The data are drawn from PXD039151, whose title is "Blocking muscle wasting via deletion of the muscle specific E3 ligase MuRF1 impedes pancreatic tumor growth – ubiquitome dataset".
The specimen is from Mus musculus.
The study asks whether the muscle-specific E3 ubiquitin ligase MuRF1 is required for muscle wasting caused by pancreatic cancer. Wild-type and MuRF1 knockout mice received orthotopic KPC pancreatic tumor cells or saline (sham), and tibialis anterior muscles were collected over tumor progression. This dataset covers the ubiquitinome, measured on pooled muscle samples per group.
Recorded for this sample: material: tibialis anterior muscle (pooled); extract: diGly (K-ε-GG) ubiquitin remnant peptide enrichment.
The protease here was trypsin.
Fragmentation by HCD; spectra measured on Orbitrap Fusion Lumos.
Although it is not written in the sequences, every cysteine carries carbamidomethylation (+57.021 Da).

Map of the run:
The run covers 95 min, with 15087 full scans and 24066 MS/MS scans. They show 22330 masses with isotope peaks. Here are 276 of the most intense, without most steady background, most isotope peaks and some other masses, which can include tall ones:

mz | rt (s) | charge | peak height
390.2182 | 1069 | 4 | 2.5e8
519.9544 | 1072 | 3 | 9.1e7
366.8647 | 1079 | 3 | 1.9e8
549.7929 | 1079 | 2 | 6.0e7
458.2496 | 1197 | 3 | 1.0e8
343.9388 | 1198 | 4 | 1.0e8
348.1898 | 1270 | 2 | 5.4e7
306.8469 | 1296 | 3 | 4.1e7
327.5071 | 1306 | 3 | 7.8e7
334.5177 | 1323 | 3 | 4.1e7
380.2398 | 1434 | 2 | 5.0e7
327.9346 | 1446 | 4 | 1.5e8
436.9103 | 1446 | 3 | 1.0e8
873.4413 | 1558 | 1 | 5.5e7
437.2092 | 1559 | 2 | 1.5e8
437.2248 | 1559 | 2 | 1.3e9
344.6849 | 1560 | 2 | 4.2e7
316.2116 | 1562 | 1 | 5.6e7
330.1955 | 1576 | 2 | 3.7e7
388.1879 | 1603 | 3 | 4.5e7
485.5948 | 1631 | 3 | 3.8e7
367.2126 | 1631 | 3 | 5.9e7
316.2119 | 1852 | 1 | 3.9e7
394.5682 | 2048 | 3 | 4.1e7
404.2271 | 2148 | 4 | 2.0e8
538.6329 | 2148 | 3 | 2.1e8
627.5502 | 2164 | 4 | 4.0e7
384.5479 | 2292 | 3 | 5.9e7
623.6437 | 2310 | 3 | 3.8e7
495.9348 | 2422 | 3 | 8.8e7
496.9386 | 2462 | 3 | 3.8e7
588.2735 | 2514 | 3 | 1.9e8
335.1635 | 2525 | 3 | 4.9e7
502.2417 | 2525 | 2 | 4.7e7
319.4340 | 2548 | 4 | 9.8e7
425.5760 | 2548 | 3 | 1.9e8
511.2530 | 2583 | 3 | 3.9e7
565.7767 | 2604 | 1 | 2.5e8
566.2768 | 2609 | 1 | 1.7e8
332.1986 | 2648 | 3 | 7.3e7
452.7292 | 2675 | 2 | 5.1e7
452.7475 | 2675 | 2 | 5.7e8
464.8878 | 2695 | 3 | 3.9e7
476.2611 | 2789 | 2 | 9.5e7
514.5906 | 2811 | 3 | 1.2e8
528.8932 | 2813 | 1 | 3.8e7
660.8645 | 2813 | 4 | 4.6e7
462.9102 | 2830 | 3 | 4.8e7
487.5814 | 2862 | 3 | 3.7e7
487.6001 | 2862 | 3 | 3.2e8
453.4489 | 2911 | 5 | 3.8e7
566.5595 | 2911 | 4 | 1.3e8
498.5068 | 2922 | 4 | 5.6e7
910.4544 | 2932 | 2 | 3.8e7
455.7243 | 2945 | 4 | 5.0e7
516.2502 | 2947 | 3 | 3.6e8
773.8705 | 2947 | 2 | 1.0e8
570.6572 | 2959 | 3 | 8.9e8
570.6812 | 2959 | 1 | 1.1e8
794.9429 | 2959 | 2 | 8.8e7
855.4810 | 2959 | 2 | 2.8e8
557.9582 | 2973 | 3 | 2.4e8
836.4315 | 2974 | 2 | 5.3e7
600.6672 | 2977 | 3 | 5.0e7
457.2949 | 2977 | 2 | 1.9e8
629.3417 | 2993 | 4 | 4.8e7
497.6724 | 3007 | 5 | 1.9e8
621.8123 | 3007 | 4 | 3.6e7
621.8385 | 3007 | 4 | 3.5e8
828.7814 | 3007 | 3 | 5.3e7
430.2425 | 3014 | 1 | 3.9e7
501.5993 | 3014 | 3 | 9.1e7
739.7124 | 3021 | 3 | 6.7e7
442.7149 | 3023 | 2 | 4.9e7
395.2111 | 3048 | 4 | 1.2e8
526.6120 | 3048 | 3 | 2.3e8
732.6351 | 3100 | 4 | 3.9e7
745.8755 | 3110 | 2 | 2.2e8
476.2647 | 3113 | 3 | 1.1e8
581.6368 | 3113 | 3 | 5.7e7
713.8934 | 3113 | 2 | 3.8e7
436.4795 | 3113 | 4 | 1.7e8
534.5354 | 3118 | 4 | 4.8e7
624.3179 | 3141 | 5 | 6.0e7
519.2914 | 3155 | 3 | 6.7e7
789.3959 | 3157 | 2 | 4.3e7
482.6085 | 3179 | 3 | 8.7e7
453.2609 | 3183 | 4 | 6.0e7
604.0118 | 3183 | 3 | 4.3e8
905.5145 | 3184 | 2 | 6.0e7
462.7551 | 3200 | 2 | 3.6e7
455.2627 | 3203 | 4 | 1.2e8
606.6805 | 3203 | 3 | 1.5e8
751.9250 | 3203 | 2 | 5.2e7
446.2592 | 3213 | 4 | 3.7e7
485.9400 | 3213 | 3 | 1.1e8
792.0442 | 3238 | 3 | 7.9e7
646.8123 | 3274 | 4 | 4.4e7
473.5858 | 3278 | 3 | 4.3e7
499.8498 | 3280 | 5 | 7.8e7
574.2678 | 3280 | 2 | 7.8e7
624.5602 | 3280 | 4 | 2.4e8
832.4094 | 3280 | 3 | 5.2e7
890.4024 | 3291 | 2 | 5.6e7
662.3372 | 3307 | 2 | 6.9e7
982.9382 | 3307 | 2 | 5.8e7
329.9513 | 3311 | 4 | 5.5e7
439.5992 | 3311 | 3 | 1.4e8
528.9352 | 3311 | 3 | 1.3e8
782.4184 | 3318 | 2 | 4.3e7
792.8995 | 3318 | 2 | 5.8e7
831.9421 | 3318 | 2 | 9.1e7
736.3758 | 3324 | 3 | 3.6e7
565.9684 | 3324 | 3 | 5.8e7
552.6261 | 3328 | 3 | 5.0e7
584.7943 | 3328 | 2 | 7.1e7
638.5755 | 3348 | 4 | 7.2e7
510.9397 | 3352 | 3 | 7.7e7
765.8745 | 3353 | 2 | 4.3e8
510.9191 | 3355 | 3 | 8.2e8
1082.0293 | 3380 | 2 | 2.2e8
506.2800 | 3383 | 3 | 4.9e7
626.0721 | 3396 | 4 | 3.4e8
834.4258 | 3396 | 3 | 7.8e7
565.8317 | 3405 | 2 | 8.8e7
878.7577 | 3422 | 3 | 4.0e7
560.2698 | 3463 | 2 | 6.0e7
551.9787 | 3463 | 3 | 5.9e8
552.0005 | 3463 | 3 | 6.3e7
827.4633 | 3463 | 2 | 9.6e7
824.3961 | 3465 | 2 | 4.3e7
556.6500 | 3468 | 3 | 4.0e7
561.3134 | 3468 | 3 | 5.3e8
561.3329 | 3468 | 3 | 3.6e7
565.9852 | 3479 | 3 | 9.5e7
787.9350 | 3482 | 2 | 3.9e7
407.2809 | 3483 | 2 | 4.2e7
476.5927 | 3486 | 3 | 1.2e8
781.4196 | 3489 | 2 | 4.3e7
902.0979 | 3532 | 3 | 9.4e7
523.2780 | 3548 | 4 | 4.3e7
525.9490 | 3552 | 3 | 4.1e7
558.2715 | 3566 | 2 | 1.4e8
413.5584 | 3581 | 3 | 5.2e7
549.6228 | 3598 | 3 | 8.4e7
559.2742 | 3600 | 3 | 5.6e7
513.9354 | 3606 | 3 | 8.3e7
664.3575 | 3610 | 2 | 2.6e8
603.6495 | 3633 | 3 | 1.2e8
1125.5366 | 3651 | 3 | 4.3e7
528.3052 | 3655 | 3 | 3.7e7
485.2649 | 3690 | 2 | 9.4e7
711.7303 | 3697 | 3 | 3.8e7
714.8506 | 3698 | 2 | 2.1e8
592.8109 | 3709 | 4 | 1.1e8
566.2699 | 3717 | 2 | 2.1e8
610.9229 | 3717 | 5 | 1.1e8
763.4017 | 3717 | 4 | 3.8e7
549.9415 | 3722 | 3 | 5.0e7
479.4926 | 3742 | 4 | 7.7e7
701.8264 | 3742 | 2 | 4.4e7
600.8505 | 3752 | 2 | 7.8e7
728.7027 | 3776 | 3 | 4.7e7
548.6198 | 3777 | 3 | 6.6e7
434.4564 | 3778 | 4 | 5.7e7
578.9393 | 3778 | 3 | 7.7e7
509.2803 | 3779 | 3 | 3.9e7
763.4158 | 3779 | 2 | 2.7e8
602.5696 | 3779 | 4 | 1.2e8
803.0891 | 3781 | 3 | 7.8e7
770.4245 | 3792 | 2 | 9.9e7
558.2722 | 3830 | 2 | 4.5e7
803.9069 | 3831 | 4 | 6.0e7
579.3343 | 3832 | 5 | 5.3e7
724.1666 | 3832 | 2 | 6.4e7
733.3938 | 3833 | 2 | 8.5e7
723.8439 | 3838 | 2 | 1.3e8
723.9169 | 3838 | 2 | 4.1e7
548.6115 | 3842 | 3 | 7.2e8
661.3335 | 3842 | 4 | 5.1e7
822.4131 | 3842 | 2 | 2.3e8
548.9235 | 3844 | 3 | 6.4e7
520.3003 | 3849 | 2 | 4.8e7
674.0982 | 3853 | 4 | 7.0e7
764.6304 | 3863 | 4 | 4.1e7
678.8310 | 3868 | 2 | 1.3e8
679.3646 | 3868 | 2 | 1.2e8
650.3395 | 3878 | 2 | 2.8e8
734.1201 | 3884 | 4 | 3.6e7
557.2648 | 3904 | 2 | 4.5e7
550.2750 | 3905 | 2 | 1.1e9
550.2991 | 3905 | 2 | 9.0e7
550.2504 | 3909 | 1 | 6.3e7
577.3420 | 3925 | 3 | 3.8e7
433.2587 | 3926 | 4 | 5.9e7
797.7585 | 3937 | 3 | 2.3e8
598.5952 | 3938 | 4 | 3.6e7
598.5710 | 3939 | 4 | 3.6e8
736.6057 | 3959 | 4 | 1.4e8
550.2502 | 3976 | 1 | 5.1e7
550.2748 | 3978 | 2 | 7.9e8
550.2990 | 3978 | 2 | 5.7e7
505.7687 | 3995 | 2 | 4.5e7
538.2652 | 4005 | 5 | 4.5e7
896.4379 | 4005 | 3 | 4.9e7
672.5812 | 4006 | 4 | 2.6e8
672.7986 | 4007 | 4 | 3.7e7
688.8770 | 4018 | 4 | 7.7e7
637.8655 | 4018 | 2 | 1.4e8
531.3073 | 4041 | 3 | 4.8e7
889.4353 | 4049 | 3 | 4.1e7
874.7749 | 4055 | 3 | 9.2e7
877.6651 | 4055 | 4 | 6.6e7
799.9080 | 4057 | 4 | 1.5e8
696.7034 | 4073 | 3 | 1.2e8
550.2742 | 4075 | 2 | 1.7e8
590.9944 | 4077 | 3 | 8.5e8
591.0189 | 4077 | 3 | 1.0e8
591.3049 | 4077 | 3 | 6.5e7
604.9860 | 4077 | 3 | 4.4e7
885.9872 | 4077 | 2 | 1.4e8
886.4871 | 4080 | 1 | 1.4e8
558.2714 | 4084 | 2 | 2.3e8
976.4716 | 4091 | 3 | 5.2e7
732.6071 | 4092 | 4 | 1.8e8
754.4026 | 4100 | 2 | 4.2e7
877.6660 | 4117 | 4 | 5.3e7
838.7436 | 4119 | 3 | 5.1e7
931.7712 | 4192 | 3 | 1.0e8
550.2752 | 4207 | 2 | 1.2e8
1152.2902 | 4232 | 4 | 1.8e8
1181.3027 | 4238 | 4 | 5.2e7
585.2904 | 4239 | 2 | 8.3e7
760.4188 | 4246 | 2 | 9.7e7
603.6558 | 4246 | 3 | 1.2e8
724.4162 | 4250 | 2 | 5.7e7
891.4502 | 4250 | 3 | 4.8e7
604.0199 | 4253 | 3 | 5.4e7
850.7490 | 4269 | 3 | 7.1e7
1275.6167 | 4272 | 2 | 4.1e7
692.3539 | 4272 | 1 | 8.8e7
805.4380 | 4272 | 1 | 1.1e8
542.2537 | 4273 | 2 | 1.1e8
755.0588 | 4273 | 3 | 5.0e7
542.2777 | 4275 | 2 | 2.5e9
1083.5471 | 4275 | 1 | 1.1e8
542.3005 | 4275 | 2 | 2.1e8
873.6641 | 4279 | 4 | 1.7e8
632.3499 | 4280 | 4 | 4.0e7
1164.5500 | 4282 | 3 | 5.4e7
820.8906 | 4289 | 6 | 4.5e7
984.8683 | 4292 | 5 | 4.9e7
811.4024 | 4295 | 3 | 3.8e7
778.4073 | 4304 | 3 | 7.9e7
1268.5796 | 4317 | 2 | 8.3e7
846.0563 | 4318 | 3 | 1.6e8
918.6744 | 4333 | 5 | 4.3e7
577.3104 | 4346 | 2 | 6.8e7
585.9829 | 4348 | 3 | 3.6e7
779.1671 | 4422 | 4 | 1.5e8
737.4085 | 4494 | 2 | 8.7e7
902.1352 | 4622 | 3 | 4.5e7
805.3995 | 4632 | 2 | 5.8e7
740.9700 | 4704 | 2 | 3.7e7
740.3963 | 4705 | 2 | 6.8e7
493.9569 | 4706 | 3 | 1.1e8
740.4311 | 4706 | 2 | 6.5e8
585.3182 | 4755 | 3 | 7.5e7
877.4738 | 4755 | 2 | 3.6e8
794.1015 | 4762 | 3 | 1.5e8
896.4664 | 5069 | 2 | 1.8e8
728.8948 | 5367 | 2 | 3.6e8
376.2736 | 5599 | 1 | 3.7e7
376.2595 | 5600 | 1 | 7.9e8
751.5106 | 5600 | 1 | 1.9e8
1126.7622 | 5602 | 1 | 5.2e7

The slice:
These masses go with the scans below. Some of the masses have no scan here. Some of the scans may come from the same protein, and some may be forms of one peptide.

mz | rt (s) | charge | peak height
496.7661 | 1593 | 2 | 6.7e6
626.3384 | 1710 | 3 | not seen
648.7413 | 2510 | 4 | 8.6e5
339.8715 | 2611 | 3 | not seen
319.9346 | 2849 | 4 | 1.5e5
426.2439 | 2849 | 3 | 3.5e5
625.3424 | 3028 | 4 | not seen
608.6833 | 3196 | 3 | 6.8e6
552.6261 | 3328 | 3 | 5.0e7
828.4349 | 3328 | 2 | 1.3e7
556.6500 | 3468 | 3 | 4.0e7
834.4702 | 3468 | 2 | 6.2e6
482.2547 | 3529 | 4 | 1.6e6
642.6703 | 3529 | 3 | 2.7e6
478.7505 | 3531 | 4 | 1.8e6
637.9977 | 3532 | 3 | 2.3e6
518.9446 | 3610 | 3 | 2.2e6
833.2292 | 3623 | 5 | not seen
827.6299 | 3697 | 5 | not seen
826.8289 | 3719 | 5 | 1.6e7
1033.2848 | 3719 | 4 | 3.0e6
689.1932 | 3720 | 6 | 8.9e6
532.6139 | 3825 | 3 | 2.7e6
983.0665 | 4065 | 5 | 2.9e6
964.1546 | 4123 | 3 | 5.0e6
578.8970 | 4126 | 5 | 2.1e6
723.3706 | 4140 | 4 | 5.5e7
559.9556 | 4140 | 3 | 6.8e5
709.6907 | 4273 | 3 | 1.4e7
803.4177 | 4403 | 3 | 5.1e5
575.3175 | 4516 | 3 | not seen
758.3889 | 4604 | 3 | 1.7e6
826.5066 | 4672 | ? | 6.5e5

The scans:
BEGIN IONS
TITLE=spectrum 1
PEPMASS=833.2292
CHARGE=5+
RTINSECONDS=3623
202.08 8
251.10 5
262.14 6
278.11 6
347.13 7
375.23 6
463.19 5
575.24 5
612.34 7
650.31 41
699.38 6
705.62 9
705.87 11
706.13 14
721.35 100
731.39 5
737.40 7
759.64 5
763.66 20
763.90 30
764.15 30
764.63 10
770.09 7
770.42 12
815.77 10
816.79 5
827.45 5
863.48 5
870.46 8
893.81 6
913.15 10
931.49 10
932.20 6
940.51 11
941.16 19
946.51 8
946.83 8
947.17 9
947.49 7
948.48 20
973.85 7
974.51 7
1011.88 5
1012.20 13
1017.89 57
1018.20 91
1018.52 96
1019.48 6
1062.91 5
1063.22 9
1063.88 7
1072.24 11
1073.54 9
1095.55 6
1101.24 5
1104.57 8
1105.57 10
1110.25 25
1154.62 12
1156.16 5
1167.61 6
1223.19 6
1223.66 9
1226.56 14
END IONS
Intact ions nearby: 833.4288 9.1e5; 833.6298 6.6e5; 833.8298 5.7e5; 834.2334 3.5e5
Annotation: 262.14 [y2], 375.23 [y3], 650.31 [y5], 721.35 [y6], 948.48 [y8], 1226.56 [y10], 1073.54 [y29(3+)], 202.08 [b2], 463.19 [b4], 827.45 [b15(2+)], 931.49 [b17(2+)], 699.38 [b19(3+)], 1154.62 [b21(2+)], 770.09 [b21(3+)], 815.77 [b22(3+)], 893.81 [b24(3+)], 946.51 [b26(3+)], 1072.24 [b29(3+)], 1110.25 [b30(3+)], 1095.55 [b10-NH3], 1223.66 [b11-NH3], 612.34 [b11-NH3(2+)], 347.13 [internal AGW(diox)], 770.42 [b21(3+) M+1]
Shortlist:
#1 SNNFQKPKPAKGKVEAHFSLVHYAGTVDYNIAGW(diox)LDK: toss-up
Source protein: Myosin-1 (Myh1, Q5SX40), if the peptide is right

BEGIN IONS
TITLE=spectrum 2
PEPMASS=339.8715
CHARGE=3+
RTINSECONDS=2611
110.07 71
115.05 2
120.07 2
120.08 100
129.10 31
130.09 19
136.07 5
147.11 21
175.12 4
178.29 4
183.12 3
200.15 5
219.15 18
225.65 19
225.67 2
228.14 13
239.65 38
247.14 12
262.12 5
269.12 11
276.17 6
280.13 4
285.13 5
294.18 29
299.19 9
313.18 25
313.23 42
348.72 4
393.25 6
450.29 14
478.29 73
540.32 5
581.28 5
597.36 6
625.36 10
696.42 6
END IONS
Annotation: 147.11 [y1], 294.18 [y2], 393.25 [y3], 540.32 [y4], 228.14 [b2], 478.29 [b4], 239.65 [b4(2+)], 625.36 [b5], 313.18 [b5(2+)], 129.10 [y1-H2O], 130.09 [y1-NH3], 276.17 [y2-H2O], 200.15 [a2], 313.23 [a3], 450.29 [a4], 597.36 [a5], 219.15 [internal FV-CO], 247.14 [internal FV], 285.13 [internal HF], 110.07 [Imm-H], 120.08 [Imm-F]
Shortlist:
#1 RALHFVFK: near certain
Source protein: Glyoxalase domain-containing protein 4 (Glod4, Q9CPV4)

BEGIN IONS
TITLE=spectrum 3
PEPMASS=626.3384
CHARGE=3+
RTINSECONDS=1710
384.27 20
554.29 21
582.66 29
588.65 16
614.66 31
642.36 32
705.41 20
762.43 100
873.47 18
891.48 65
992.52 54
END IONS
Annotation: 705.41 [y7], 762.43 [y8], 891.48 [y9], 992.52 [y10], 873.47 [y9-H2O], 554.29 [b6-H2O]
Shortlist:
#1 EGGKVTAK(gg)TEGGTTVTVK: toss-up
Source protein: Myosin-1 (Myh1, Q5SX40), if the peptide is right

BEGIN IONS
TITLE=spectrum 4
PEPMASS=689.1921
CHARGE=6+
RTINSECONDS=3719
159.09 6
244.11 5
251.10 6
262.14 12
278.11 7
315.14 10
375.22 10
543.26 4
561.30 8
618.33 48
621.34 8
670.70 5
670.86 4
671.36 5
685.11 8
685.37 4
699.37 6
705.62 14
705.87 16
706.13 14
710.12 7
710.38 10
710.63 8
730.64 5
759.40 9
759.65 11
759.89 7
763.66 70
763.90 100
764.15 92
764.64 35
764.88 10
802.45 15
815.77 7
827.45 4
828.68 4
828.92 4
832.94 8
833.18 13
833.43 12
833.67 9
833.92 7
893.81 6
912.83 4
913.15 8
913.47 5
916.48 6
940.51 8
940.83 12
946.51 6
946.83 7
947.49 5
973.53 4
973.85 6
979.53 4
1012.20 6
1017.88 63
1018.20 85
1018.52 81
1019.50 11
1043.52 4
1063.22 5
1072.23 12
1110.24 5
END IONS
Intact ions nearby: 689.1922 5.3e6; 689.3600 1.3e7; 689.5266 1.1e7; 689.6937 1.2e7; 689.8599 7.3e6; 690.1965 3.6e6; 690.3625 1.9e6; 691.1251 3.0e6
Annotation: 262.14 [y2], 375.22 [y3], 561.30 [y4], 618.33 [y5], 802.45 [y7], 916.48 [y8], 827.45 [b15(2+)], 621.34 [b17(3+)], 699.37 [b19(3+)], 815.77 [b22(3+)], 893.81 [b24(3+)], 912.83 [b25(3+)], 946.51 [b26(3+)], 979.53 [b27(3+)], 1017.88 [b28(3+)], 1072.23 [b29(3+)], 1110.24 [b30(3+)], 671.36 [y6-H2O], 315.14 [internal AGW], 159.09 [Imm-W]
Shortlist:
#1 SNNFQKPKPAKGKVEAHFSLVHYAGTVDYNIAGWLDK: very likely
Source protein: Myosin-1 (Myh1, Q5SX40)

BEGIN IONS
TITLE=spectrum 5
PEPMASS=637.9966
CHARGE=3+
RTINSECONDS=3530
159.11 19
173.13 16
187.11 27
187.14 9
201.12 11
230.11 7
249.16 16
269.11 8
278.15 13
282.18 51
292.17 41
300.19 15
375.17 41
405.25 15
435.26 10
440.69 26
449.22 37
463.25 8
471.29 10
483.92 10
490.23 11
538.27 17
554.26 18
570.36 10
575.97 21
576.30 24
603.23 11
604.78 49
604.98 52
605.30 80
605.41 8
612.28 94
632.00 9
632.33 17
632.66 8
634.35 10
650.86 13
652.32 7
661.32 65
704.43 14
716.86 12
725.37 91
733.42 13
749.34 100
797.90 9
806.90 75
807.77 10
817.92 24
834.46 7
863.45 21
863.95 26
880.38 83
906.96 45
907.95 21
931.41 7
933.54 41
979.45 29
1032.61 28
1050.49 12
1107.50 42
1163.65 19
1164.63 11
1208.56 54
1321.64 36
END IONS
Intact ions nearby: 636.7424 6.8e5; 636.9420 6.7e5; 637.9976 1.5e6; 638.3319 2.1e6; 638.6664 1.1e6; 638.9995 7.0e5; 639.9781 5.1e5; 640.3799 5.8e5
Annotation: 278.15 [y2], 449.22 [y4], 612.28 [y5], 749.34 [y6], 375.17 [y6(2+)], 880.38 [y7], 440.69 [y7(2+)], 979.45 [y8], 490.23 [y8(2+)], 1050.49 [y9], 1107.50 [y10], 554.26 [y10(2+)], 1208.56 [y11], 604.78 [y11(2+)], 1321.64 [y12], 661.32 [y12(2+)], 725.37 [y13(2+)], 806.90 [y14(2+)], 538.27 [y14(3+)], 863.45 [y15(2+)], 575.97 [y15(3+)], 906.96 [y16(2+)], 604.98 [y16(3+)], 187.11 [b2], 300.19 [b3], 463.25 [b4], 704.43 [b6], 933.54 [b9], 1032.61 [b10], 1163.65 [b11], 650.86 [b12(2+)], 817.92 [b15(2+)], 652.32 [y12-H2O(2+)], 716.86 [y13-NH3(2+)], 797.90 [y14-H2O(2+)], 282.18 [b3-H2O], 159.11 [a2], 435.26 [a4], 632.00 [parent-H2O(3+)], 632.33 [parent-NH3(3+)], 173.13 [internal SI-CO], 201.12 [internal SI], 230.11 [internal TGA], 269.11 [internal MH], 292.17 [internal YK], 405.25 [internal IYK], 576.30 [y15(3+) M+1], 863.95 [y15(2+) M+1]
Shortlist:
#1 VSIYKLTGAVMHYGNMK: near certain
Source protein: Myosin-1 (Myh1, Q5SX40) (or a close relative)

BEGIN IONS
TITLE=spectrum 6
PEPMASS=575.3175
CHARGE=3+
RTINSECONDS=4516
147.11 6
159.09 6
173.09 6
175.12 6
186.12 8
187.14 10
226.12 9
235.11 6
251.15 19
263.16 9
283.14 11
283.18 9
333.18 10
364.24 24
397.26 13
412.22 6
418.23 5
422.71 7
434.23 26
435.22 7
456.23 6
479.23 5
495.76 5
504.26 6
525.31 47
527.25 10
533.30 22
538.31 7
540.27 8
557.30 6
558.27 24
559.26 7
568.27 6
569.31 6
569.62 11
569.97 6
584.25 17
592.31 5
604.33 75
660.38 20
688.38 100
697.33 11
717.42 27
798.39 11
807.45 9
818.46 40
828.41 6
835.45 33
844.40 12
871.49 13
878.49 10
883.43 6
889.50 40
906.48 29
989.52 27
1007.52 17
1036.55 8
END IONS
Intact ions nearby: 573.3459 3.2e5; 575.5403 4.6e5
Annotation: 147.11 [y1], 333.18 [y3], 434.23 [y4], 533.30 [y5], 604.33 [y6], 717.42 [y7], 818.46 [y8], 889.50 [y9], 1036.55 [y10], 397.26 [b3], 525.31 [b4], 263.16 [b4(2+)], 688.38 [b5], 835.45 [b6], 418.23 [b6(2+)], 906.48 [b7], 1007.52 [b8], 504.26 [b8(2+)], 871.49 [y9-H2O], 989.52 [b8-H2O], 495.76 [b8-NH3(2+)], 660.38 [a5], 807.45 [a6], 878.49 [a7], 569.31 [parent-H2O(3+)], 173.09 [internal AT]
Shortlist:
#1 (fo)-RVIQYFATIAVTGEK: very likely
Source protein: Myosin-1 (Myh1, Q5SX40)

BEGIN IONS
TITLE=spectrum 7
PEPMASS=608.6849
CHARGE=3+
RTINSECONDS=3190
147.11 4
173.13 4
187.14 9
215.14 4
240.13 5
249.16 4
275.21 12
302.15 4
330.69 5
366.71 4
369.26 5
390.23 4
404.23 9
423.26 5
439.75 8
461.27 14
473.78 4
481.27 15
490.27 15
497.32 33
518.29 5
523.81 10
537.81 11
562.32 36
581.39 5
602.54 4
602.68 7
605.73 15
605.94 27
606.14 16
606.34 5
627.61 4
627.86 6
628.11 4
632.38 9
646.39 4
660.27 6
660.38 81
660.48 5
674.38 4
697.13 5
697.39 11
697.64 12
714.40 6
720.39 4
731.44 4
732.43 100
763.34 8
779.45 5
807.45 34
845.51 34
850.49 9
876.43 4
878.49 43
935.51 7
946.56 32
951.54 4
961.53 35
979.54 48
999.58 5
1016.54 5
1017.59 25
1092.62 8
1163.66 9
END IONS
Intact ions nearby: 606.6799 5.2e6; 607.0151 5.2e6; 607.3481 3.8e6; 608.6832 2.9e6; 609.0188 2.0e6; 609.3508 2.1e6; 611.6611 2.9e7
Annotation: 147.11 [y1], 275.21 [y2], 461.27 [y4], 562.32 [y5], 732.43 [y7], 366.71 [y7(2+)], 845.51 [y8], 423.26 [y8(2+)], 946.56 [y9], 473.78 [y9(2+)], 1017.59 [y10], 369.26 [b3], 497.32 [b4], 249.16 [b4(2+)], 660.38 [b5], 330.69 [b5(2+)], 807.45 [b6], 404.23 [b6(2+)], 878.49 [b7], 439.75 [b7(2+)], 979.54 [b8], 490.27 [b8(2+)], 1092.62 [b9], 1163.66 [b10], 999.58 [y10-H2O], 961.53 [b8-H2O], 481.27 [b8-H2O(2+)], 537.81 [b9-H2O(2+)], 779.45 [a6], 850.49 [a7], 951.54 [a8], 602.68 [parent-H2O(3+)], 187.14 [internal TI-CO], 215.14 [internal TI]
Shortlist:
#1 RVIQYFATIAVTGEKK: near certain
Source protein: Myosin-1 (Myh1, Q5SX40)

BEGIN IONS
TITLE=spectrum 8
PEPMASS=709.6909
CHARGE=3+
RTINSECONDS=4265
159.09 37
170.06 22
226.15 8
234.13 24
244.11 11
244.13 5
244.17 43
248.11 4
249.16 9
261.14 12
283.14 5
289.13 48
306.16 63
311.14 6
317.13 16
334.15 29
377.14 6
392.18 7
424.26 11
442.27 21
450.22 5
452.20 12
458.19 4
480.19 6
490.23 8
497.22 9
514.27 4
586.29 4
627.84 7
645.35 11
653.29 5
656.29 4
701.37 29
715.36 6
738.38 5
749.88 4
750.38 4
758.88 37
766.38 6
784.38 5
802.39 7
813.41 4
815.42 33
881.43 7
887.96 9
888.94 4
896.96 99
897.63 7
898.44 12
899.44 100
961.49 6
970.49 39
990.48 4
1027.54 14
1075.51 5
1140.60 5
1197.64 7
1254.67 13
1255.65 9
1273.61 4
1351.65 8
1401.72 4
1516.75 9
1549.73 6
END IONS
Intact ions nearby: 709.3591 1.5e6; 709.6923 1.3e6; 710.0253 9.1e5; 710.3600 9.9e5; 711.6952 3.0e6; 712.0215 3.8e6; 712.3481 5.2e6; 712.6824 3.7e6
Annotation: none made
Shortlist: unassigned
Seems to contain ions of: WFYIDFGGLKPSGSEPTPK, 3+, precursor 709.36. Ions: 244.17 [y2], 334.15 [b2], 442.27 [y4], 497.22 [b3], 715.36 [y7], 802.39 [y8], 899.44 [y9], 1027.54 [y10], 1197.64 [y12], 1254.67 [y13]

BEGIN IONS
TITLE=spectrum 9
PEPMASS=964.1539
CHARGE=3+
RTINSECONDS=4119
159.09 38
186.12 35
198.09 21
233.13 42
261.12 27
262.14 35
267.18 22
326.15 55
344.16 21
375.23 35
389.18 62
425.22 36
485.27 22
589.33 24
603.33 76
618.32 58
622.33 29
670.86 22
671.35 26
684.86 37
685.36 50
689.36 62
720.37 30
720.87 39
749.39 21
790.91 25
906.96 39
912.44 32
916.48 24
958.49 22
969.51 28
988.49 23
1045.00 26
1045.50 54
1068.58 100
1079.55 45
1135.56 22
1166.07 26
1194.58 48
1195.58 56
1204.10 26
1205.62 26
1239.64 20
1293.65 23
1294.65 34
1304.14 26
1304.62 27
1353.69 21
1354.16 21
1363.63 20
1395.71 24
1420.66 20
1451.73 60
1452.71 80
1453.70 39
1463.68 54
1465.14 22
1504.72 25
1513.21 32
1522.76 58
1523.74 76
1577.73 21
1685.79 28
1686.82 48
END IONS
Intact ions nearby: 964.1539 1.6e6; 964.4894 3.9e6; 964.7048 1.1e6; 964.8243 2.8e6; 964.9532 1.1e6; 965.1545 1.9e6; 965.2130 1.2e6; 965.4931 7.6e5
Compared with scan 4, this peptide measures about 1239.67 Da lighter. Recurring here: that scan's y2, y3, y5 and y8.
Annotation: 262.14 [y2], 375.23 [y3], 618.32 [y5], 689.36 [y6], 916.48 [y8], 1079.55 [y9], 1194.58 [y10], 1293.65 [y11], 1451.73 [y13], 1522.76 [y14], 1685.79 [y15], 186.12 [b2], 485.27 [b5], 622.33 [b6], 969.51 [b9], 1068.58 [b10], 603.33 [b11(2+)], 684.86 [b12(2+)], 720.37 [b13(2+)], 1045.00 [b19(2+)], 671.35 [y6-H2O], 1504.72 [y14-H2O], 1294.65 [y23-H2O(2+)], 267.18 [b3-H2O], 790.91 [b15-NH3(2+)], 958.49 [parent-NH3(3+)], 159.09 [Imm-W], 685.36 [b12(2+) M+1], 720.87 [b13(2+) M+1], 1045.50 [b19(2+) M+1], 1195.58 [y10 M+1]
Shortlist:
#1 GKVEAHFSLVHYAGTVDYNIAGWLDK: near certain
Source protein: Myosin-1 (Myh1, Q5SX40)

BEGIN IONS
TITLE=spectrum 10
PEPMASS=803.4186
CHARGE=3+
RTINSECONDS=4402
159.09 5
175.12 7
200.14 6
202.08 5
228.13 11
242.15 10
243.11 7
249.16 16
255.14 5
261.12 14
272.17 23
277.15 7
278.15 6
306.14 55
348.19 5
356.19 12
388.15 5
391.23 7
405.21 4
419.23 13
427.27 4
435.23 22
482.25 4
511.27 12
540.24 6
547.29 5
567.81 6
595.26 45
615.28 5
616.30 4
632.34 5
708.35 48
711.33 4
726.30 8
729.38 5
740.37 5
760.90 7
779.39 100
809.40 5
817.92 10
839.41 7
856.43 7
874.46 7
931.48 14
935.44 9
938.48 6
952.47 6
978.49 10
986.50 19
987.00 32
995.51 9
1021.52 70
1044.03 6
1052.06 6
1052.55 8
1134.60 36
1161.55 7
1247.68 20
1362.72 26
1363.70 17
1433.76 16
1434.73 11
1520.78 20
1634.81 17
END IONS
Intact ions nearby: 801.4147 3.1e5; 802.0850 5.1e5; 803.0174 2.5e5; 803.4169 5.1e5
Annotation: 175.12 [y1], 272.17 [y2], 435.23 [y3], 595.26 [y4], 708.35 [y5], 779.39 [y6], 1021.52 [y7], 511.27 [y7(2+)], 1134.60 [y8], 567.81 [y8(2+)], 1247.68 [y9], 1362.72 [y10], 1433.76 [y11], 1520.78 [y12], 760.90 [y12(2+)], 1634.81 [y13], 817.92 [y13(2+)], 874.46 [y14(2+)], 931.48 [y15(2+)], 995.51 [y16(2+)], 1052.06 [y17(2+)], 306.14 [b3], 419.23 [b4], 547.29 [b5], 1161.55 [b11], 255.14 [y2-NH3], 809.40 [y13-NH3(2+)], 986.50 [y16-H2O(2+)], 987.00 [y16-NH3(2+)], 978.49 [b17-H2O(2+)], 278.15 [a3], 391.23 [a4], 200.14 [internal NL-CO], 202.08 [internal NS], 228.13 [internal NL], 242.15 [internal LQ], 243.11 [internal QN], 249.16 [internal YL-CO], 261.12 [internal YP], 277.15 [internal YL], 348.19 [internal AYL], 356.19 [internal LQN], 388.15 [internal NSAD], 405.21 [internal YLQ], 427.27 [internal LK(gg)A], 1052.55 [y17(2+) M+1]
Shortlist:
#1 AAYLQNLNSADLLK(gg)ALCYPR: near certain
Source protein: Myosin-1 (Myh1, Q5SX40)

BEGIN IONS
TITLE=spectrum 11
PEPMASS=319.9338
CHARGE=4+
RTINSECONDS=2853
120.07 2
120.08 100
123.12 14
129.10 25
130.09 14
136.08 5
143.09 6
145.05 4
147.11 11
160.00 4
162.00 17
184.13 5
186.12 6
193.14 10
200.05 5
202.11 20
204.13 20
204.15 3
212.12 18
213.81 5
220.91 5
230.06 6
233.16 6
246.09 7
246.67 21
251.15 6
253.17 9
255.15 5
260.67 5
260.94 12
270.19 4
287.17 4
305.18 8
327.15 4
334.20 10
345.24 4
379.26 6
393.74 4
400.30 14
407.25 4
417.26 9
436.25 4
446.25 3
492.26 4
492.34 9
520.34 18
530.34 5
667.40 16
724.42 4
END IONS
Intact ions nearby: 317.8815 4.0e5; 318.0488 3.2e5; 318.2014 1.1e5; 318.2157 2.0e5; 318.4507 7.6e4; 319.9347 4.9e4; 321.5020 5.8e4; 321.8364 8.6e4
Annotation: 147.11 [y1], 204.13 [y2], 305.18 [y3], 417.26 [b3], 530.34 [b4], 667.40 [b5], 334.20 [b5(2+)], 436.25 [b7(2+)], 129.10 [y1-H2O], 130.09 [y1-NH3], 186.12 [y2-H2O], 287.17 [y3-H2O], 233.16 [a2], 251.15 [internal IH], 270.19 [internal IR], 407.25 [internal RIH], 120.08 [Imm-F]
Shortlist:
#1 FIRIHFGTTGK: near certain
Source protein: Myosin-1 (Myh1, Q5SX40) (or a close relative)

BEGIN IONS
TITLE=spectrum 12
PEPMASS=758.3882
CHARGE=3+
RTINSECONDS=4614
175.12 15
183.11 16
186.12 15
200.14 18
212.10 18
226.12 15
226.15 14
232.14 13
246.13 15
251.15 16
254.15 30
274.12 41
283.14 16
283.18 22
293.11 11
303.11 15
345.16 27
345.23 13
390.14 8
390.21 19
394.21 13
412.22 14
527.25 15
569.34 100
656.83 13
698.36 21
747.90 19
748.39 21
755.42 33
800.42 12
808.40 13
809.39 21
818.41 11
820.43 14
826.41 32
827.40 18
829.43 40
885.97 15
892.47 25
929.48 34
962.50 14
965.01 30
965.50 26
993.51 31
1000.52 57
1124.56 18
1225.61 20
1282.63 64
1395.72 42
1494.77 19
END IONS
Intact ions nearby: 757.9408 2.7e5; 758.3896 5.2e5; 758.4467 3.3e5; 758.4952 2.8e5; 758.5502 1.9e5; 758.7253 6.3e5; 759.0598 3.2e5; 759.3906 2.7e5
Annotation: 175.12 [y1], 569.34 [y5], 755.42 [y6], 892.47 [y7], 993.51 [y8], 1124.56 [y9], 1225.61 [y10], 1282.63 [y11], 1395.72 [y12], 698.36 [y12(2+)], 1494.77 [y13], 747.90 [y13(2+)], 829.43 [y14(2+)], 885.97 [y15(2+)], 929.48 [y16(2+)], 965.01 [y17(2+)], 1000.52 [y18(2+)], 274.12 [b2], 345.16 [b3], 820.43 [y14-H2O(2+)], 246.13 [a2], 303.11 [internal CAA], 390.14 [internal CAAS], 748.39 [y13(2+) M+1]
Shortlist:
#1 LCAASLYVLGTMTHWPPTVR: near certain
Source protein: Mitochondrial fission process protein 1 (Mtfp1, Q9CRB8)

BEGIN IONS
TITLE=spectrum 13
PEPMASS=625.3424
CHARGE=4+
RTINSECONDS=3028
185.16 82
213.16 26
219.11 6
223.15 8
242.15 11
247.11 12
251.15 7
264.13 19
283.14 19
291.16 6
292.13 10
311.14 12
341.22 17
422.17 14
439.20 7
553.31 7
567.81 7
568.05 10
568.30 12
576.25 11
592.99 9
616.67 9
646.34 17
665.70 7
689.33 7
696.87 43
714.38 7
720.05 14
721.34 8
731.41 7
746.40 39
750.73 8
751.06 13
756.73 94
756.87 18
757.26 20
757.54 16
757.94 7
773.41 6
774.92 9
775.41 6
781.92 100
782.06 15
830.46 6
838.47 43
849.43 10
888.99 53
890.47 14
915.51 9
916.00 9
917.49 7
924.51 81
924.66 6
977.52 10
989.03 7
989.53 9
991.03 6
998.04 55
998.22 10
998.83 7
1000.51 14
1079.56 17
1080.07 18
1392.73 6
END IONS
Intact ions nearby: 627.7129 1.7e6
Annotation: 291.16 [y3], 721.34 [y7], 849.43 [y8], 977.52 [y9], 553.31 [y10(2+)], 646.34 [y12(2+)], 1392.73 [y13], 696.87 [y13(2+)], 746.40 [y14(2+)], 781.92 [y15(2+)], 838.47 [y16(2+)], 888.99 [y17(2+)], 592.99 [y17(3+)], 924.51 [y18(2+)], 616.67 [y18(3+)], 998.04 [y19(2+)], 665.70 [y19(3+)], 1079.56 [y20(2+)], 720.05 [y20(3+)], 213.16 [b2], 341.22 [b3], 773.41 [y15-NH3(2+)], 915.51 [y18-H2O(2+)], 916.00 [y18-NH3(2+)], 989.03 [y19-H2O(2+)], 989.53 [b9-H2O], 185.16 [a2], 219.11 [internal FA], 242.15 [internal IQ], 264.13 [internal QY-CO], 283.14 [internal YF-CO], 292.13 [internal QY], 311.14 [internal YF], 439.20 [internal QYF]
Shortlist:
#1 VIQYFATIAVTGEKKKEEATSGK: near certain
Source protein: Myosin-1 (Myh1, Q5SX40)

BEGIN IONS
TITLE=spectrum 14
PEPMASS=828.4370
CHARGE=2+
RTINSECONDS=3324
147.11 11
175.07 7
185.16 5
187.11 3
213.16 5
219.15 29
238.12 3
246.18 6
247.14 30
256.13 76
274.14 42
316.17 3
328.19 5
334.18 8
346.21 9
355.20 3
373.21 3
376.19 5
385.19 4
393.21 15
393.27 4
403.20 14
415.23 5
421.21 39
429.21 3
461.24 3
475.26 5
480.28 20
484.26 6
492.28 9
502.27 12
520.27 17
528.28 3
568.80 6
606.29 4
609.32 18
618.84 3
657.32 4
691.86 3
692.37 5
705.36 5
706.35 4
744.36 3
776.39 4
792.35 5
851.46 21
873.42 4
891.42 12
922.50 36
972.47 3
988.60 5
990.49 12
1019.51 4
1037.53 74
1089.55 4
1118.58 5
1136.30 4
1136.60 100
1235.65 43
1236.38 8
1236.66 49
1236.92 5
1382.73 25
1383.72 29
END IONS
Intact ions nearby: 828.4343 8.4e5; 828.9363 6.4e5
Annotation: 147.11 [y1], 246.18 [y2], 480.28 [y4], 609.32 [y5], 851.46 [y6], 922.50 [y7], 1037.53 [y8], 1136.60 [y9], 568.80 [y9(2+)], 1235.65 [y10], 1382.73 [y11], 691.86 [y11(2+)], 175.07 [b2], 274.14 [b3], 421.21 [b4], 520.27 [b5], 1019.51 [y8-H2O], 1118.58 [y9-H2O], 256.13 [b3-H2O], 403.20 [b4-H2O], 502.27 [b5-H2O], 393.21 [a4], 492.28 [a5], 187.11 [internal SV], 219.15 [internal VF-CO], 247.14 [internal VF], 316.17 [internal SVF-H2O], 334.18 [internal SVF], 346.21 [internal VFV], 429.21 [internal DAK(gg)], 528.28 [internal VDAK(gg)], 606.29 [internal K(gg)ESF], 692.37 [y11(2+) M+1], 1236.66 [y10 M+1], 1383.72 [y11 M+1]
Shortlist:
#1 SSVFVVDAK(gg)ESFVK: near certain
Source protein: Myosin-1 (Myh1, Q5SX40)

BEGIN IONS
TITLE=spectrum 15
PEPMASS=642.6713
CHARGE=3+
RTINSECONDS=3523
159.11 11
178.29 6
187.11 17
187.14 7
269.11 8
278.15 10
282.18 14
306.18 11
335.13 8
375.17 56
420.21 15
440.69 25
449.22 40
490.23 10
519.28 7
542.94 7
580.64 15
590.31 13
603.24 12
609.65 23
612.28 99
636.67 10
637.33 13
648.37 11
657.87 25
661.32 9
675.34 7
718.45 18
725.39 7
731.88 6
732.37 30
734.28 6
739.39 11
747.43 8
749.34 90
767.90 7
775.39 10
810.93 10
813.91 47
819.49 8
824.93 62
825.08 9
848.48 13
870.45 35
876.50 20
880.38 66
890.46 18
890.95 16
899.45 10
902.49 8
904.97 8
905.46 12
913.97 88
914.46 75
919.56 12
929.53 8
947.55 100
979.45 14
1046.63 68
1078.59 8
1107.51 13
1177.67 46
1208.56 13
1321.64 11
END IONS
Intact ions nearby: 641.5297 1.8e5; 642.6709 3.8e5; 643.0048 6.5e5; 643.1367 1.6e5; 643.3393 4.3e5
Against scan 5, the neutral mass is about 14.02 Da heavier. The peaks in common include that scan's y7, y7(2+), y8, y8(2+), y10, y11, y12 and y12(2+). Shifted by that mass, divided by the ion's charge: that scan's b6 to 718.45, b9 to 947.55, b10 to 1046.63, b11 to 1177.67, b12(2+) to 657.87.
Annotation: 278.15 [y2], 449.22 [y4], 612.28 [y5], 749.34 [y6], 375.17 [y6(2+)], 880.38 [y7], 440.69 [y7(2+)], 979.45 [y8], 490.23 [y8(2+)], 1107.51 [y10], 1208.56 [y11], 1321.64 [y12], 661.32 [y12(2+)], 732.37 [y13(2+)], 813.91 [y14(2+)], 542.94 [y14(3+)], 870.45 [y15(2+)], 580.64 [y15(3+)], 913.97 [y16(2+)], 609.65 [y16(3+)], 187.11 [b2], 718.45 [b6], 819.49 [b7], 947.55 [b9], 1046.63 [b10], 1177.67 [b11], 657.87 [b12(2+)], 739.39 [b13(2+)], 767.90 [b14(2+)], 824.93 [b15(2+)], 890.46 [b16(2+)], 904.97 [y16-H2O(2+)], 905.46 [y16-NH3(2+)], 282.18 [b3-H2O], 929.53 [b9-H2O], 159.11 [a2], 919.56 [a9], 636.67 [parent-H2O(3+)], 269.11 [internal MH], 306.18 [internal YK(me)], 335.13 [internal YGN]
Shortlist:
#1 VSIYK(me)LTGAVMHYGNMK: very likely
Source protein: Myosin-1 (Myh1, Q5SX40) (or a close relative)

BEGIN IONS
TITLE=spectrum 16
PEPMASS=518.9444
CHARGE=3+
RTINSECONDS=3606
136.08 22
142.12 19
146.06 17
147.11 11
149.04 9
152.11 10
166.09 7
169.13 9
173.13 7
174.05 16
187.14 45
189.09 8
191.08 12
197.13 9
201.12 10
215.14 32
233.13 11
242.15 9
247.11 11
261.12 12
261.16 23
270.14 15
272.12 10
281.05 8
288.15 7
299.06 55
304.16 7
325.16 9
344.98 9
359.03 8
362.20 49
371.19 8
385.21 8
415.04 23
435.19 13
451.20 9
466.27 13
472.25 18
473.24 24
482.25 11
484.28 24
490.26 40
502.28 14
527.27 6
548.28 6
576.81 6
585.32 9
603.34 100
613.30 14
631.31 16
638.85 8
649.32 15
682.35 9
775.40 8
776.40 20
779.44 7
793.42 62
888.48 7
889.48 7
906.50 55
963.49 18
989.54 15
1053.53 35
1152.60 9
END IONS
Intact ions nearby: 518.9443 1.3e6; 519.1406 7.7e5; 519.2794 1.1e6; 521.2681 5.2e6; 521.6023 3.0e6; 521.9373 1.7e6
Annotation: 147.11 [y1], 261.16 [y2], 362.20 [y3], 490.26 [y4], 603.34 [y5], 793.42 [y6], 906.50 [y7], 1053.53 [y8], 527.27 [y8(2+)], 1152.60 [y9], 576.81 [y9(2+)], 215.14 [b2], 502.28 [b5], 649.32 [b6], 472.25 [y4-H2O], 473.24 [y4-NH3], 775.40 [y6-H2O], 776.40 [y6-NH3], 888.48 [y7-H2O], 889.48 [y7-NH3], 989.54 [y8-CH4SO], 197.13 [b2-H2O], 385.21 [b4-H2O], 484.28 [b5-H2O], 585.32 [b6-CH4SO], 631.31 [b6-H2O], 187.14 [a2], 173.13 [internal TV-CO], 189.09 [internal TS], 201.12 [internal TV], 233.13 [internal M(ox)L-CO], 242.15 [internal LQ], 247.11 [internal VM(ox)], 261.12 [internal M(ox)L], 270.14 [internal STV-H2O], 288.15 [internal STV], 304.16 [internal LW(kyn)], 435.19 [internal STVM(ox)], 451.20 [internal M(ox)LW(kyn)]
Shortlist:
#1 LTSTVM(ox)LW(kyn)LQTNK: very likely
Source protein: F-actin-capping protein subunit beta (Capzb, P47757)

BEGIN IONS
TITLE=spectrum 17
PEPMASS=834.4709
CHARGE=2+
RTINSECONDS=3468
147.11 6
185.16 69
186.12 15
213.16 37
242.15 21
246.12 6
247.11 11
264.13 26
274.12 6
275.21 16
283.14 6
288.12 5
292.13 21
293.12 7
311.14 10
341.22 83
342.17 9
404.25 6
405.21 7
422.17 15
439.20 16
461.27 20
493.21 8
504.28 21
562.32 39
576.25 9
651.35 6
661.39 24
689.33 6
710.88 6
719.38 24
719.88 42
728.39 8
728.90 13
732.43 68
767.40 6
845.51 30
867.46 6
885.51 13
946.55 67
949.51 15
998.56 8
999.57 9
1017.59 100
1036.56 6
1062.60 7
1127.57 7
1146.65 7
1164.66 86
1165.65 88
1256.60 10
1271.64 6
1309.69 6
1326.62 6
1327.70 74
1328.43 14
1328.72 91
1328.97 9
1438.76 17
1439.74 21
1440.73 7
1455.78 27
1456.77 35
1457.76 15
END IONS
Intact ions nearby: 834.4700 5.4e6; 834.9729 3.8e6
Relative to scan 7, the neutral mass is about 156.11 Da lighter. The peaks in common include that scan's y1, y2, y4, y5, y7, y8, y9 and y10. Moved by the same mass: scan 7's b3 to 213.16 (b2 here), b4 to 341.22 (b3 here), b5 to 504.28 (b4 here), b6 to 651.35 (b5 here).
Annotation: 147.11 [y1], 275.21 [y2], 404.25 [y3], 461.27 [y4], 562.32 [y5], 661.39 [y6], 732.43 [y7], 845.51 [y8], 946.55 [y9], 1017.59 [y10], 1164.66 [y11], 1455.78 [y13], 728.39 [y13(2+)], 213.16 [b2], 341.22 [b3], 504.28 [b4], 651.35 [b5], 999.57 [y10-H2O], 1146.65 [y11-H2O], 1438.76 [y13-NH3], 719.38 [y13-H2O(2+)], 719.88 [y13-NH3(2+)], 185.16 [a2], 242.15 [internal IQ], 264.13 [internal QY-CO], 283.14 [internal YF-CO], 288.12 [internal TGE], 292.13 [internal QY], 311.14 [internal YF], 405.21 [internal IQY], 439.20 [internal QYF], 728.90 [y13(2+) M+1], 1165.65 [y11 M+1]
Shortlist:
#1 VIQYFATIAVTGEKK: near certain
Source protein: Myosin-1 (Myh1, Q5SX40)

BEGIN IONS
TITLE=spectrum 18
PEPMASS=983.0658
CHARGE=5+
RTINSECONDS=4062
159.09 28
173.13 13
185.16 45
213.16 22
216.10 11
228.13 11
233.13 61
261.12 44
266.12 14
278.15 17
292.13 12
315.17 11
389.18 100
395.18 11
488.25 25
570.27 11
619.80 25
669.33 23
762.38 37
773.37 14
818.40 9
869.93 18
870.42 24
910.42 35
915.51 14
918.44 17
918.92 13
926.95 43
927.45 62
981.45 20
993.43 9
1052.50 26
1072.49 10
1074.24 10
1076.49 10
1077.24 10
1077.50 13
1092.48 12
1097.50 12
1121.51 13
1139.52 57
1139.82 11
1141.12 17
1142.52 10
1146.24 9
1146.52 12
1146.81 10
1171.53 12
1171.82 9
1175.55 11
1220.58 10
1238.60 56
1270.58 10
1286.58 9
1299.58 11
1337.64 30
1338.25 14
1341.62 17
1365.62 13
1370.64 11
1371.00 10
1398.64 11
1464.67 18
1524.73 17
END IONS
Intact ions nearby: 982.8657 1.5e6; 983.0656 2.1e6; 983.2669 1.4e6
Annotation: none made
Shortlist: no confident match

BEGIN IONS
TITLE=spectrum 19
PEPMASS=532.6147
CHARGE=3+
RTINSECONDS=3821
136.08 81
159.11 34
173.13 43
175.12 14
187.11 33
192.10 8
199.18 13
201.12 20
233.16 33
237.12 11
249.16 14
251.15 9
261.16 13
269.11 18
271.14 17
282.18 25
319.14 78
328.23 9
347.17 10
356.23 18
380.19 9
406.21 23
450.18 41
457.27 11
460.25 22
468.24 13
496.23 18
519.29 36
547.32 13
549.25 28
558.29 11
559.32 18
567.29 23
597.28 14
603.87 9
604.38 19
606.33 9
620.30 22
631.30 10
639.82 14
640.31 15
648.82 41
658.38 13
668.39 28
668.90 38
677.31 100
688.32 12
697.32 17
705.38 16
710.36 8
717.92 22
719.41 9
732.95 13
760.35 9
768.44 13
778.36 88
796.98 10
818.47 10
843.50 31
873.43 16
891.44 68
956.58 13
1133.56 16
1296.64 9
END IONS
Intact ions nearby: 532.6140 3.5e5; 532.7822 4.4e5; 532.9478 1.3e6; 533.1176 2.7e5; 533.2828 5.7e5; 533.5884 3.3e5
Against scan 5, the neutral mass is about 316.15 Da lighter. Recurring here: that scan's b2. Shifted by that mass, divided by the ion's charge: scan 5's y13(2+) to 567.29 (y9(2+) here), y14(2+) to 648.82 (y10(2+) here).
Annotation: 319.14 [y2], 450.18 [y3], 549.25 [y4], 620.30 [y5], 677.31 [y6], 778.36 [y7], 891.44 [y8], 1133.56 [y9], 567.29 [y9(2+)], 1296.64 [y10], 648.82 [y10(2+)], 187.11 [b2], 705.38 [b5], 818.47 [b6], 760.35 [y7-H2O], 873.43 [y8-H2O], 558.29 [y9-H2O(2+)], 639.82 [y10-H2O(2+)], 640.31 [y10-NH3(2+)], 282.18 [b3-H2O], 159.11 [a2], 173.13 [internal SI-CO], 201.12 [internal SI], 269.11 [internal MH], 328.23 [internal K(gg)L-CO], 356.23 [internal K(gg)L], 406.21 [internal YK(gg)], 457.27 [internal K(gg)LT], 519.29 [internal IYK(gg)], 606.33 [internal SIYK(gg)], 136.08 [Imm-Y]
Shortlist:
#1 VSIYK(gg)LTGAVMHY: near certain
Source protein: Myosin-1 (Myh1, Q5SX40) (or a close relative)

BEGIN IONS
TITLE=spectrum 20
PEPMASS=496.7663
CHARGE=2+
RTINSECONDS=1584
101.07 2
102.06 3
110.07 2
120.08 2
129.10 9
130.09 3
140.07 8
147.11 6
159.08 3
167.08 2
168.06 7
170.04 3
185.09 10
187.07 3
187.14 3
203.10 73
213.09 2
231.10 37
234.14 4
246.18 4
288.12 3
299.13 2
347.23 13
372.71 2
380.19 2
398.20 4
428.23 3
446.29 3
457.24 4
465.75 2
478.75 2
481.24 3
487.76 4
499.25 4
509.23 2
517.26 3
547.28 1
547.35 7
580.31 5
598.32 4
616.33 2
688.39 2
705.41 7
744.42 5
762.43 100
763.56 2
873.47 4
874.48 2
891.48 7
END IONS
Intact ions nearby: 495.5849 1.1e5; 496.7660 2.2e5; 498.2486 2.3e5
Annotation: 147.11 [y1], 246.18 [y2], 347.23 [y3], 446.29 [y4], 547.35 [y5], 705.41 [y7], 762.43 [y8], 891.48 [y9], 231.10 [b2], 288.12 [b3], 129.10 [y1-H2O], 130.09 [y1-NH3], 688.39 [y7-NH3], 744.42 [y8-H2O], 372.71 [y8-H2O(2+)], 873.47 [y9-H2O], 213.09 [b2-H2O], 203.10 [a2], 487.76 [parent-H2O(2+)], 159.08 [internal GT], 187.07 [internal EG], 102.06 [Imm-E]
Shortlist:
#1 TEGGTTVTVK: near certain
Source protein: Myosin-1 (Myh1, Q5SX40)

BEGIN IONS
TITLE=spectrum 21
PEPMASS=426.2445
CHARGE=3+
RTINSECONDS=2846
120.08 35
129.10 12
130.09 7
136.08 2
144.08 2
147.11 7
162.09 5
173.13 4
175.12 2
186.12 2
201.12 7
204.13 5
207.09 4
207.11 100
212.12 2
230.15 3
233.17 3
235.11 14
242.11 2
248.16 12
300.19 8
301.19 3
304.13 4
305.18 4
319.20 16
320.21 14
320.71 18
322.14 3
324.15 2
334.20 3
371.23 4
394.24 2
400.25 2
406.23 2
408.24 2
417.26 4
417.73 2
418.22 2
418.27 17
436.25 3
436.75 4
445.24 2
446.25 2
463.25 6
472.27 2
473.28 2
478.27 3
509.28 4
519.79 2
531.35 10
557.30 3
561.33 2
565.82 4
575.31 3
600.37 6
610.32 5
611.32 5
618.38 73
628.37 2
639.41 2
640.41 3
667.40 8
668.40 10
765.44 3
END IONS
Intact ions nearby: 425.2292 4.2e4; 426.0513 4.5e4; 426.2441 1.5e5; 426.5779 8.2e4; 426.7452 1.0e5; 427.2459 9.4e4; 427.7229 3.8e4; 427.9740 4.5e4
Same neutral mass as scan 11, in a different charge state and at about the same time. Recurring here: that scan's b3, b5, b5(2+), b7(2+), y1, y2 and y3.
Annotation: 147.11 [y1], 204.13 [y2], 305.18 [y3], 406.23 [y4], 463.25 [y5], 610.32 [y6], 417.26 [b3], 667.40 [b5], 334.20 [b5(2+)], 436.25 [b7(2+)], 129.10 [y1-H2O], 130.09 [y1-NH3], 186.12 [y2-H2O], 445.24 [y5-H2O], 233.17 [a2], 639.41 [a5], 120.08 [Imm-F]
Shortlist:
#1 FIRIHFGTTGK: near certain
Source protein: Myosin-1 (Myh1, Q5SX40) (or a close relative)

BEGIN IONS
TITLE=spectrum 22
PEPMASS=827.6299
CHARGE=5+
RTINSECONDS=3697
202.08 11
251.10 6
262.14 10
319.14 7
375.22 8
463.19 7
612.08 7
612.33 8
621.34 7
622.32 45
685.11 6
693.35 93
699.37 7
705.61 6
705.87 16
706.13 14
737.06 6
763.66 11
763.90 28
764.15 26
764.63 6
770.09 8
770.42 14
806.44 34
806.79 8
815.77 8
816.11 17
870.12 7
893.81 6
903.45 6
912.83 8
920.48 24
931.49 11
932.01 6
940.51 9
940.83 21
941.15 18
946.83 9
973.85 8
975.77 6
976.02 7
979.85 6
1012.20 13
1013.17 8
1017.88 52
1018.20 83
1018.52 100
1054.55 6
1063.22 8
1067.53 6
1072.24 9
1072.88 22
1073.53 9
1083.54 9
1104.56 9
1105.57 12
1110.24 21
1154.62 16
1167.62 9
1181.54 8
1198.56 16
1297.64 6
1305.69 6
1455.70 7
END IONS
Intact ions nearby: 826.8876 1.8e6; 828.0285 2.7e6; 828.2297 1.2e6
Relative to scan 4, the neutral mass is about 4.00 Da heavier. The peaks in common include that scan's b22(3+), b24(3+), b25(3+), b28(3+), b29(3+), b30(3+), y2 and y3. Shifted by that mass: that scan's y5 to 622.32, y7 to 806.44, y8 to 920.48.
Annotation: 262.14 [y2], 375.22 [y3], 622.32 [y5], 693.35 [y6], 806.44 [y7], 920.48 [y8], 1083.54 [y9], 1198.56 [y10], 1297.64 [y11], 1455.70 [y13], 202.08 [b2], 463.19 [b4], 931.49 [b17(2+)], 621.34 [b17(3+)], 699.37 [b19(3+)], 737.06 [b20(3+)], 1154.62 [b21(2+)], 770.09 [b21(3+)], 815.77 [b22(3+)], 870.12 [b23(3+)], 893.81 [b24(3+)], 912.83 [b25(3+)], 1017.88 [b28(3+)], 1072.24 [b29(3+)], 1110.24 [b30(3+)], 903.45 [y8-NH3], 1181.54 [y10-NH3], 612.33 [b11-NH3(2+)], 319.14 [internal AGW(kyn)], 770.42 [b21(3+) M+1], 816.11 [b22(3+) M+1]
Shortlist:
#1 SNNFQKPKPAKGKVEAHFSLVHYAGTVDYNIAGW(kyn)LDK: very likely
Source protein: Myosin-1 (Myh1, Q5SX40)

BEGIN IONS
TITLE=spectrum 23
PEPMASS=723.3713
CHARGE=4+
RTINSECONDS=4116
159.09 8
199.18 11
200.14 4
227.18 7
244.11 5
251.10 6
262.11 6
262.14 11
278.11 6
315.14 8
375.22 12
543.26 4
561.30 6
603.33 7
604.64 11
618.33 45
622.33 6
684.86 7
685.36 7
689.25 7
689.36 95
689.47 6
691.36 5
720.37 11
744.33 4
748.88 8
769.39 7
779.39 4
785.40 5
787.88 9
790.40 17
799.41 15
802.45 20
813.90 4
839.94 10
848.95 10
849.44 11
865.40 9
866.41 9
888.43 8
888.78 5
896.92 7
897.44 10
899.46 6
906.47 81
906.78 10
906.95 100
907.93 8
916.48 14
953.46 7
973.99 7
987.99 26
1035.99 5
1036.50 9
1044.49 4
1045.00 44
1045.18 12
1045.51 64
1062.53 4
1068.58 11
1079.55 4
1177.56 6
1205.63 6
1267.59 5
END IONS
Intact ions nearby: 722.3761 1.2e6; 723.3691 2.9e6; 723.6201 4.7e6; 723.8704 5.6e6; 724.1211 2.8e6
The same neutral mass as scan 9, in a different charge state and at about the same time. Recurring here: scan 9's b13(2+), b19(2+), y2, y3, y5, y6, y8 and y9.
Annotation: 262.14 [y2], 375.22 [y3], 561.30 [y4], 618.33 [y5], 689.36 [y6], 802.45 [y7], 916.48 [y8], 1079.55 [y9], 622.33 [b6], 769.39 [b7], 1068.58 [b10], 1205.63 [b11], 603.33 [b11(2+)], 684.86 [b12(2+)], 720.37 [b13(2+)], 748.88 [b14(2+)], 799.41 [b15(2+)], 848.95 [b16(2+)], 906.47 [b17(2+)], 604.64 [b17(3+)], 987.99 [b18(2+)], 1045.00 [b19(2+)], 785.40 [y7-NH3], 899.46 [y8-NH3], 1062.53 [y9-NH3], 1177.56 [y10-NH3], 790.40 [b15-H2O(2+)], 839.94 [b16-H2O(2+)], 897.44 [b17-H2O(2+)], 1035.99 [b19-H2O(2+)], 1036.50 [b19-NH3(2+)], 244.11 [internal GW], 278.11 [internal YN], 315.14 [internal AGW], 159.09 [Imm-W], 685.36 [b12(2+) M+1], 1045.51 [b19(2+) M+1]
Shortlist:
#1 GKVEAHFSLVHYAGTVDYNIAGWLDK: near certain
Source protein: Myosin-1 (Myh1, Q5SX40)

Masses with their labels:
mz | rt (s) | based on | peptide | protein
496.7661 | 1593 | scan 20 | TEGGTTVTVK | Myh1
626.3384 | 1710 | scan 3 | EGGKVTAK(gg)TEGGTTVTVK (uncertain) | Myh1, if the peptide is right
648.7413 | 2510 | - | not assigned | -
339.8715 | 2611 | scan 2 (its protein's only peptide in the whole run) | RALHFVFK | Glod4 (rests on one peptide)
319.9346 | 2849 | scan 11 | FIRIHFGTTGK | Myh1 (or a close relative)
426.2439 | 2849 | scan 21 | FIRIHFGTTGK | Myh1 (or a close relative)
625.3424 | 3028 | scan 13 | VIQYFATIAVTGEKKKEEATSGK | Myh1
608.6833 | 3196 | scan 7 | RVIQYFATIAVTGEKK | Myh1
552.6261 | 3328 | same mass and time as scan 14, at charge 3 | SSVFVVDAK(gg)ESFVK | Myh1
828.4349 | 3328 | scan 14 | SSVFVVDAK(gg)ESFVK | Myh1
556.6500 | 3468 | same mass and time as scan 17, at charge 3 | VIQYFATIAVTGEKK | Myh1
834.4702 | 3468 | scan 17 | VIQYFATIAVTGEKK | Myh1
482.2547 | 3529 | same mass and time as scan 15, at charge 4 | VSIYK(me)LTGAVMHYGNMK | Myh1 (or a close relative)
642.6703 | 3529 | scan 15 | VSIYK(me)LTGAVMHYGNMK | Myh1 (or a close relative)
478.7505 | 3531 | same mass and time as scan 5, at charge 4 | VSIYKLTGAVMHYGNMK | Myh1 (or a close relative)
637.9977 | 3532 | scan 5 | VSIYKLTGAVMHYGNMK | Myh1 (or a close relative)
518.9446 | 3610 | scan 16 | LTSTVM(ox)LW(kyn)LQTNK | Capzb
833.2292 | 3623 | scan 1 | SNNFQKPKPAKGKVEAHFSLVHYAGTVDYNIAGW(diox)LDK (only a guess) | Myh1, if the peptide is right
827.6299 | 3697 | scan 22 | SNNFQKPKPAKGKVEAHFSLVHYAGTVDYNIAGW(kyn)LDK | Myh1
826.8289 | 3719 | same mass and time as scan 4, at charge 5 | SNNFQKPKPAKGKVEAHFSLVHYAGTVDYNIAGWLDK | Myh1
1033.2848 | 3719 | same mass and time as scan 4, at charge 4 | SNNFQKPKPAKGKVEAHFSLVHYAGTVDYNIAGWLDK | Myh1
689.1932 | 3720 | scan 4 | SNNFQKPKPAKGKVEAHFSLVHYAGTVDYNIAGWLDK | Myh1
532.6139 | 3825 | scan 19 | VSIYK(gg)LTGAVMHY | Myh1 (or a close relative)
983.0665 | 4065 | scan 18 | not assigned | -
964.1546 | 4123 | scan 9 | GKVEAHFSLVHYAGTVDYNIAGWLDK | Myh1
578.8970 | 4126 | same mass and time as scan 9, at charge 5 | GKVEAHFSLVHYAGTVDYNIAGWLDK | Myh1
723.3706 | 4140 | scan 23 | GKVEAHFSLVHYAGTVDYNIAGWLDK | Myh1
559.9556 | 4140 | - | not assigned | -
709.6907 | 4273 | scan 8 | not assigned | -
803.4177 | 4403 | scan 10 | AAYLQNLNSADLLK(gg)ALCYPR | Myh1
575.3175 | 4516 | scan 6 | (fo)-RVIQYFATIAVTGEK | Myh1
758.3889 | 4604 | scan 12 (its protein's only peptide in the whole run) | LCAASLYVLGTMTHWPPTVR | Mtfp1 (rests on one peptide)
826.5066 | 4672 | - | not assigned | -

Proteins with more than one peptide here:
- Scans 4, 5, 6, 7, 9, 10, 11, 13, 14, 15, 17, 19, 20, 21, 22 and 23: 12 peptides of Myosin-1 (Myh1, Q5SX40). These scans cover residues 36-49, 64-73, 191-214, 250-260, 350-366, 387-406 and 563-599 of its 1942 residues. 3 of the peptides could also come from a close relative. Scans 1 and 3 may belong here too.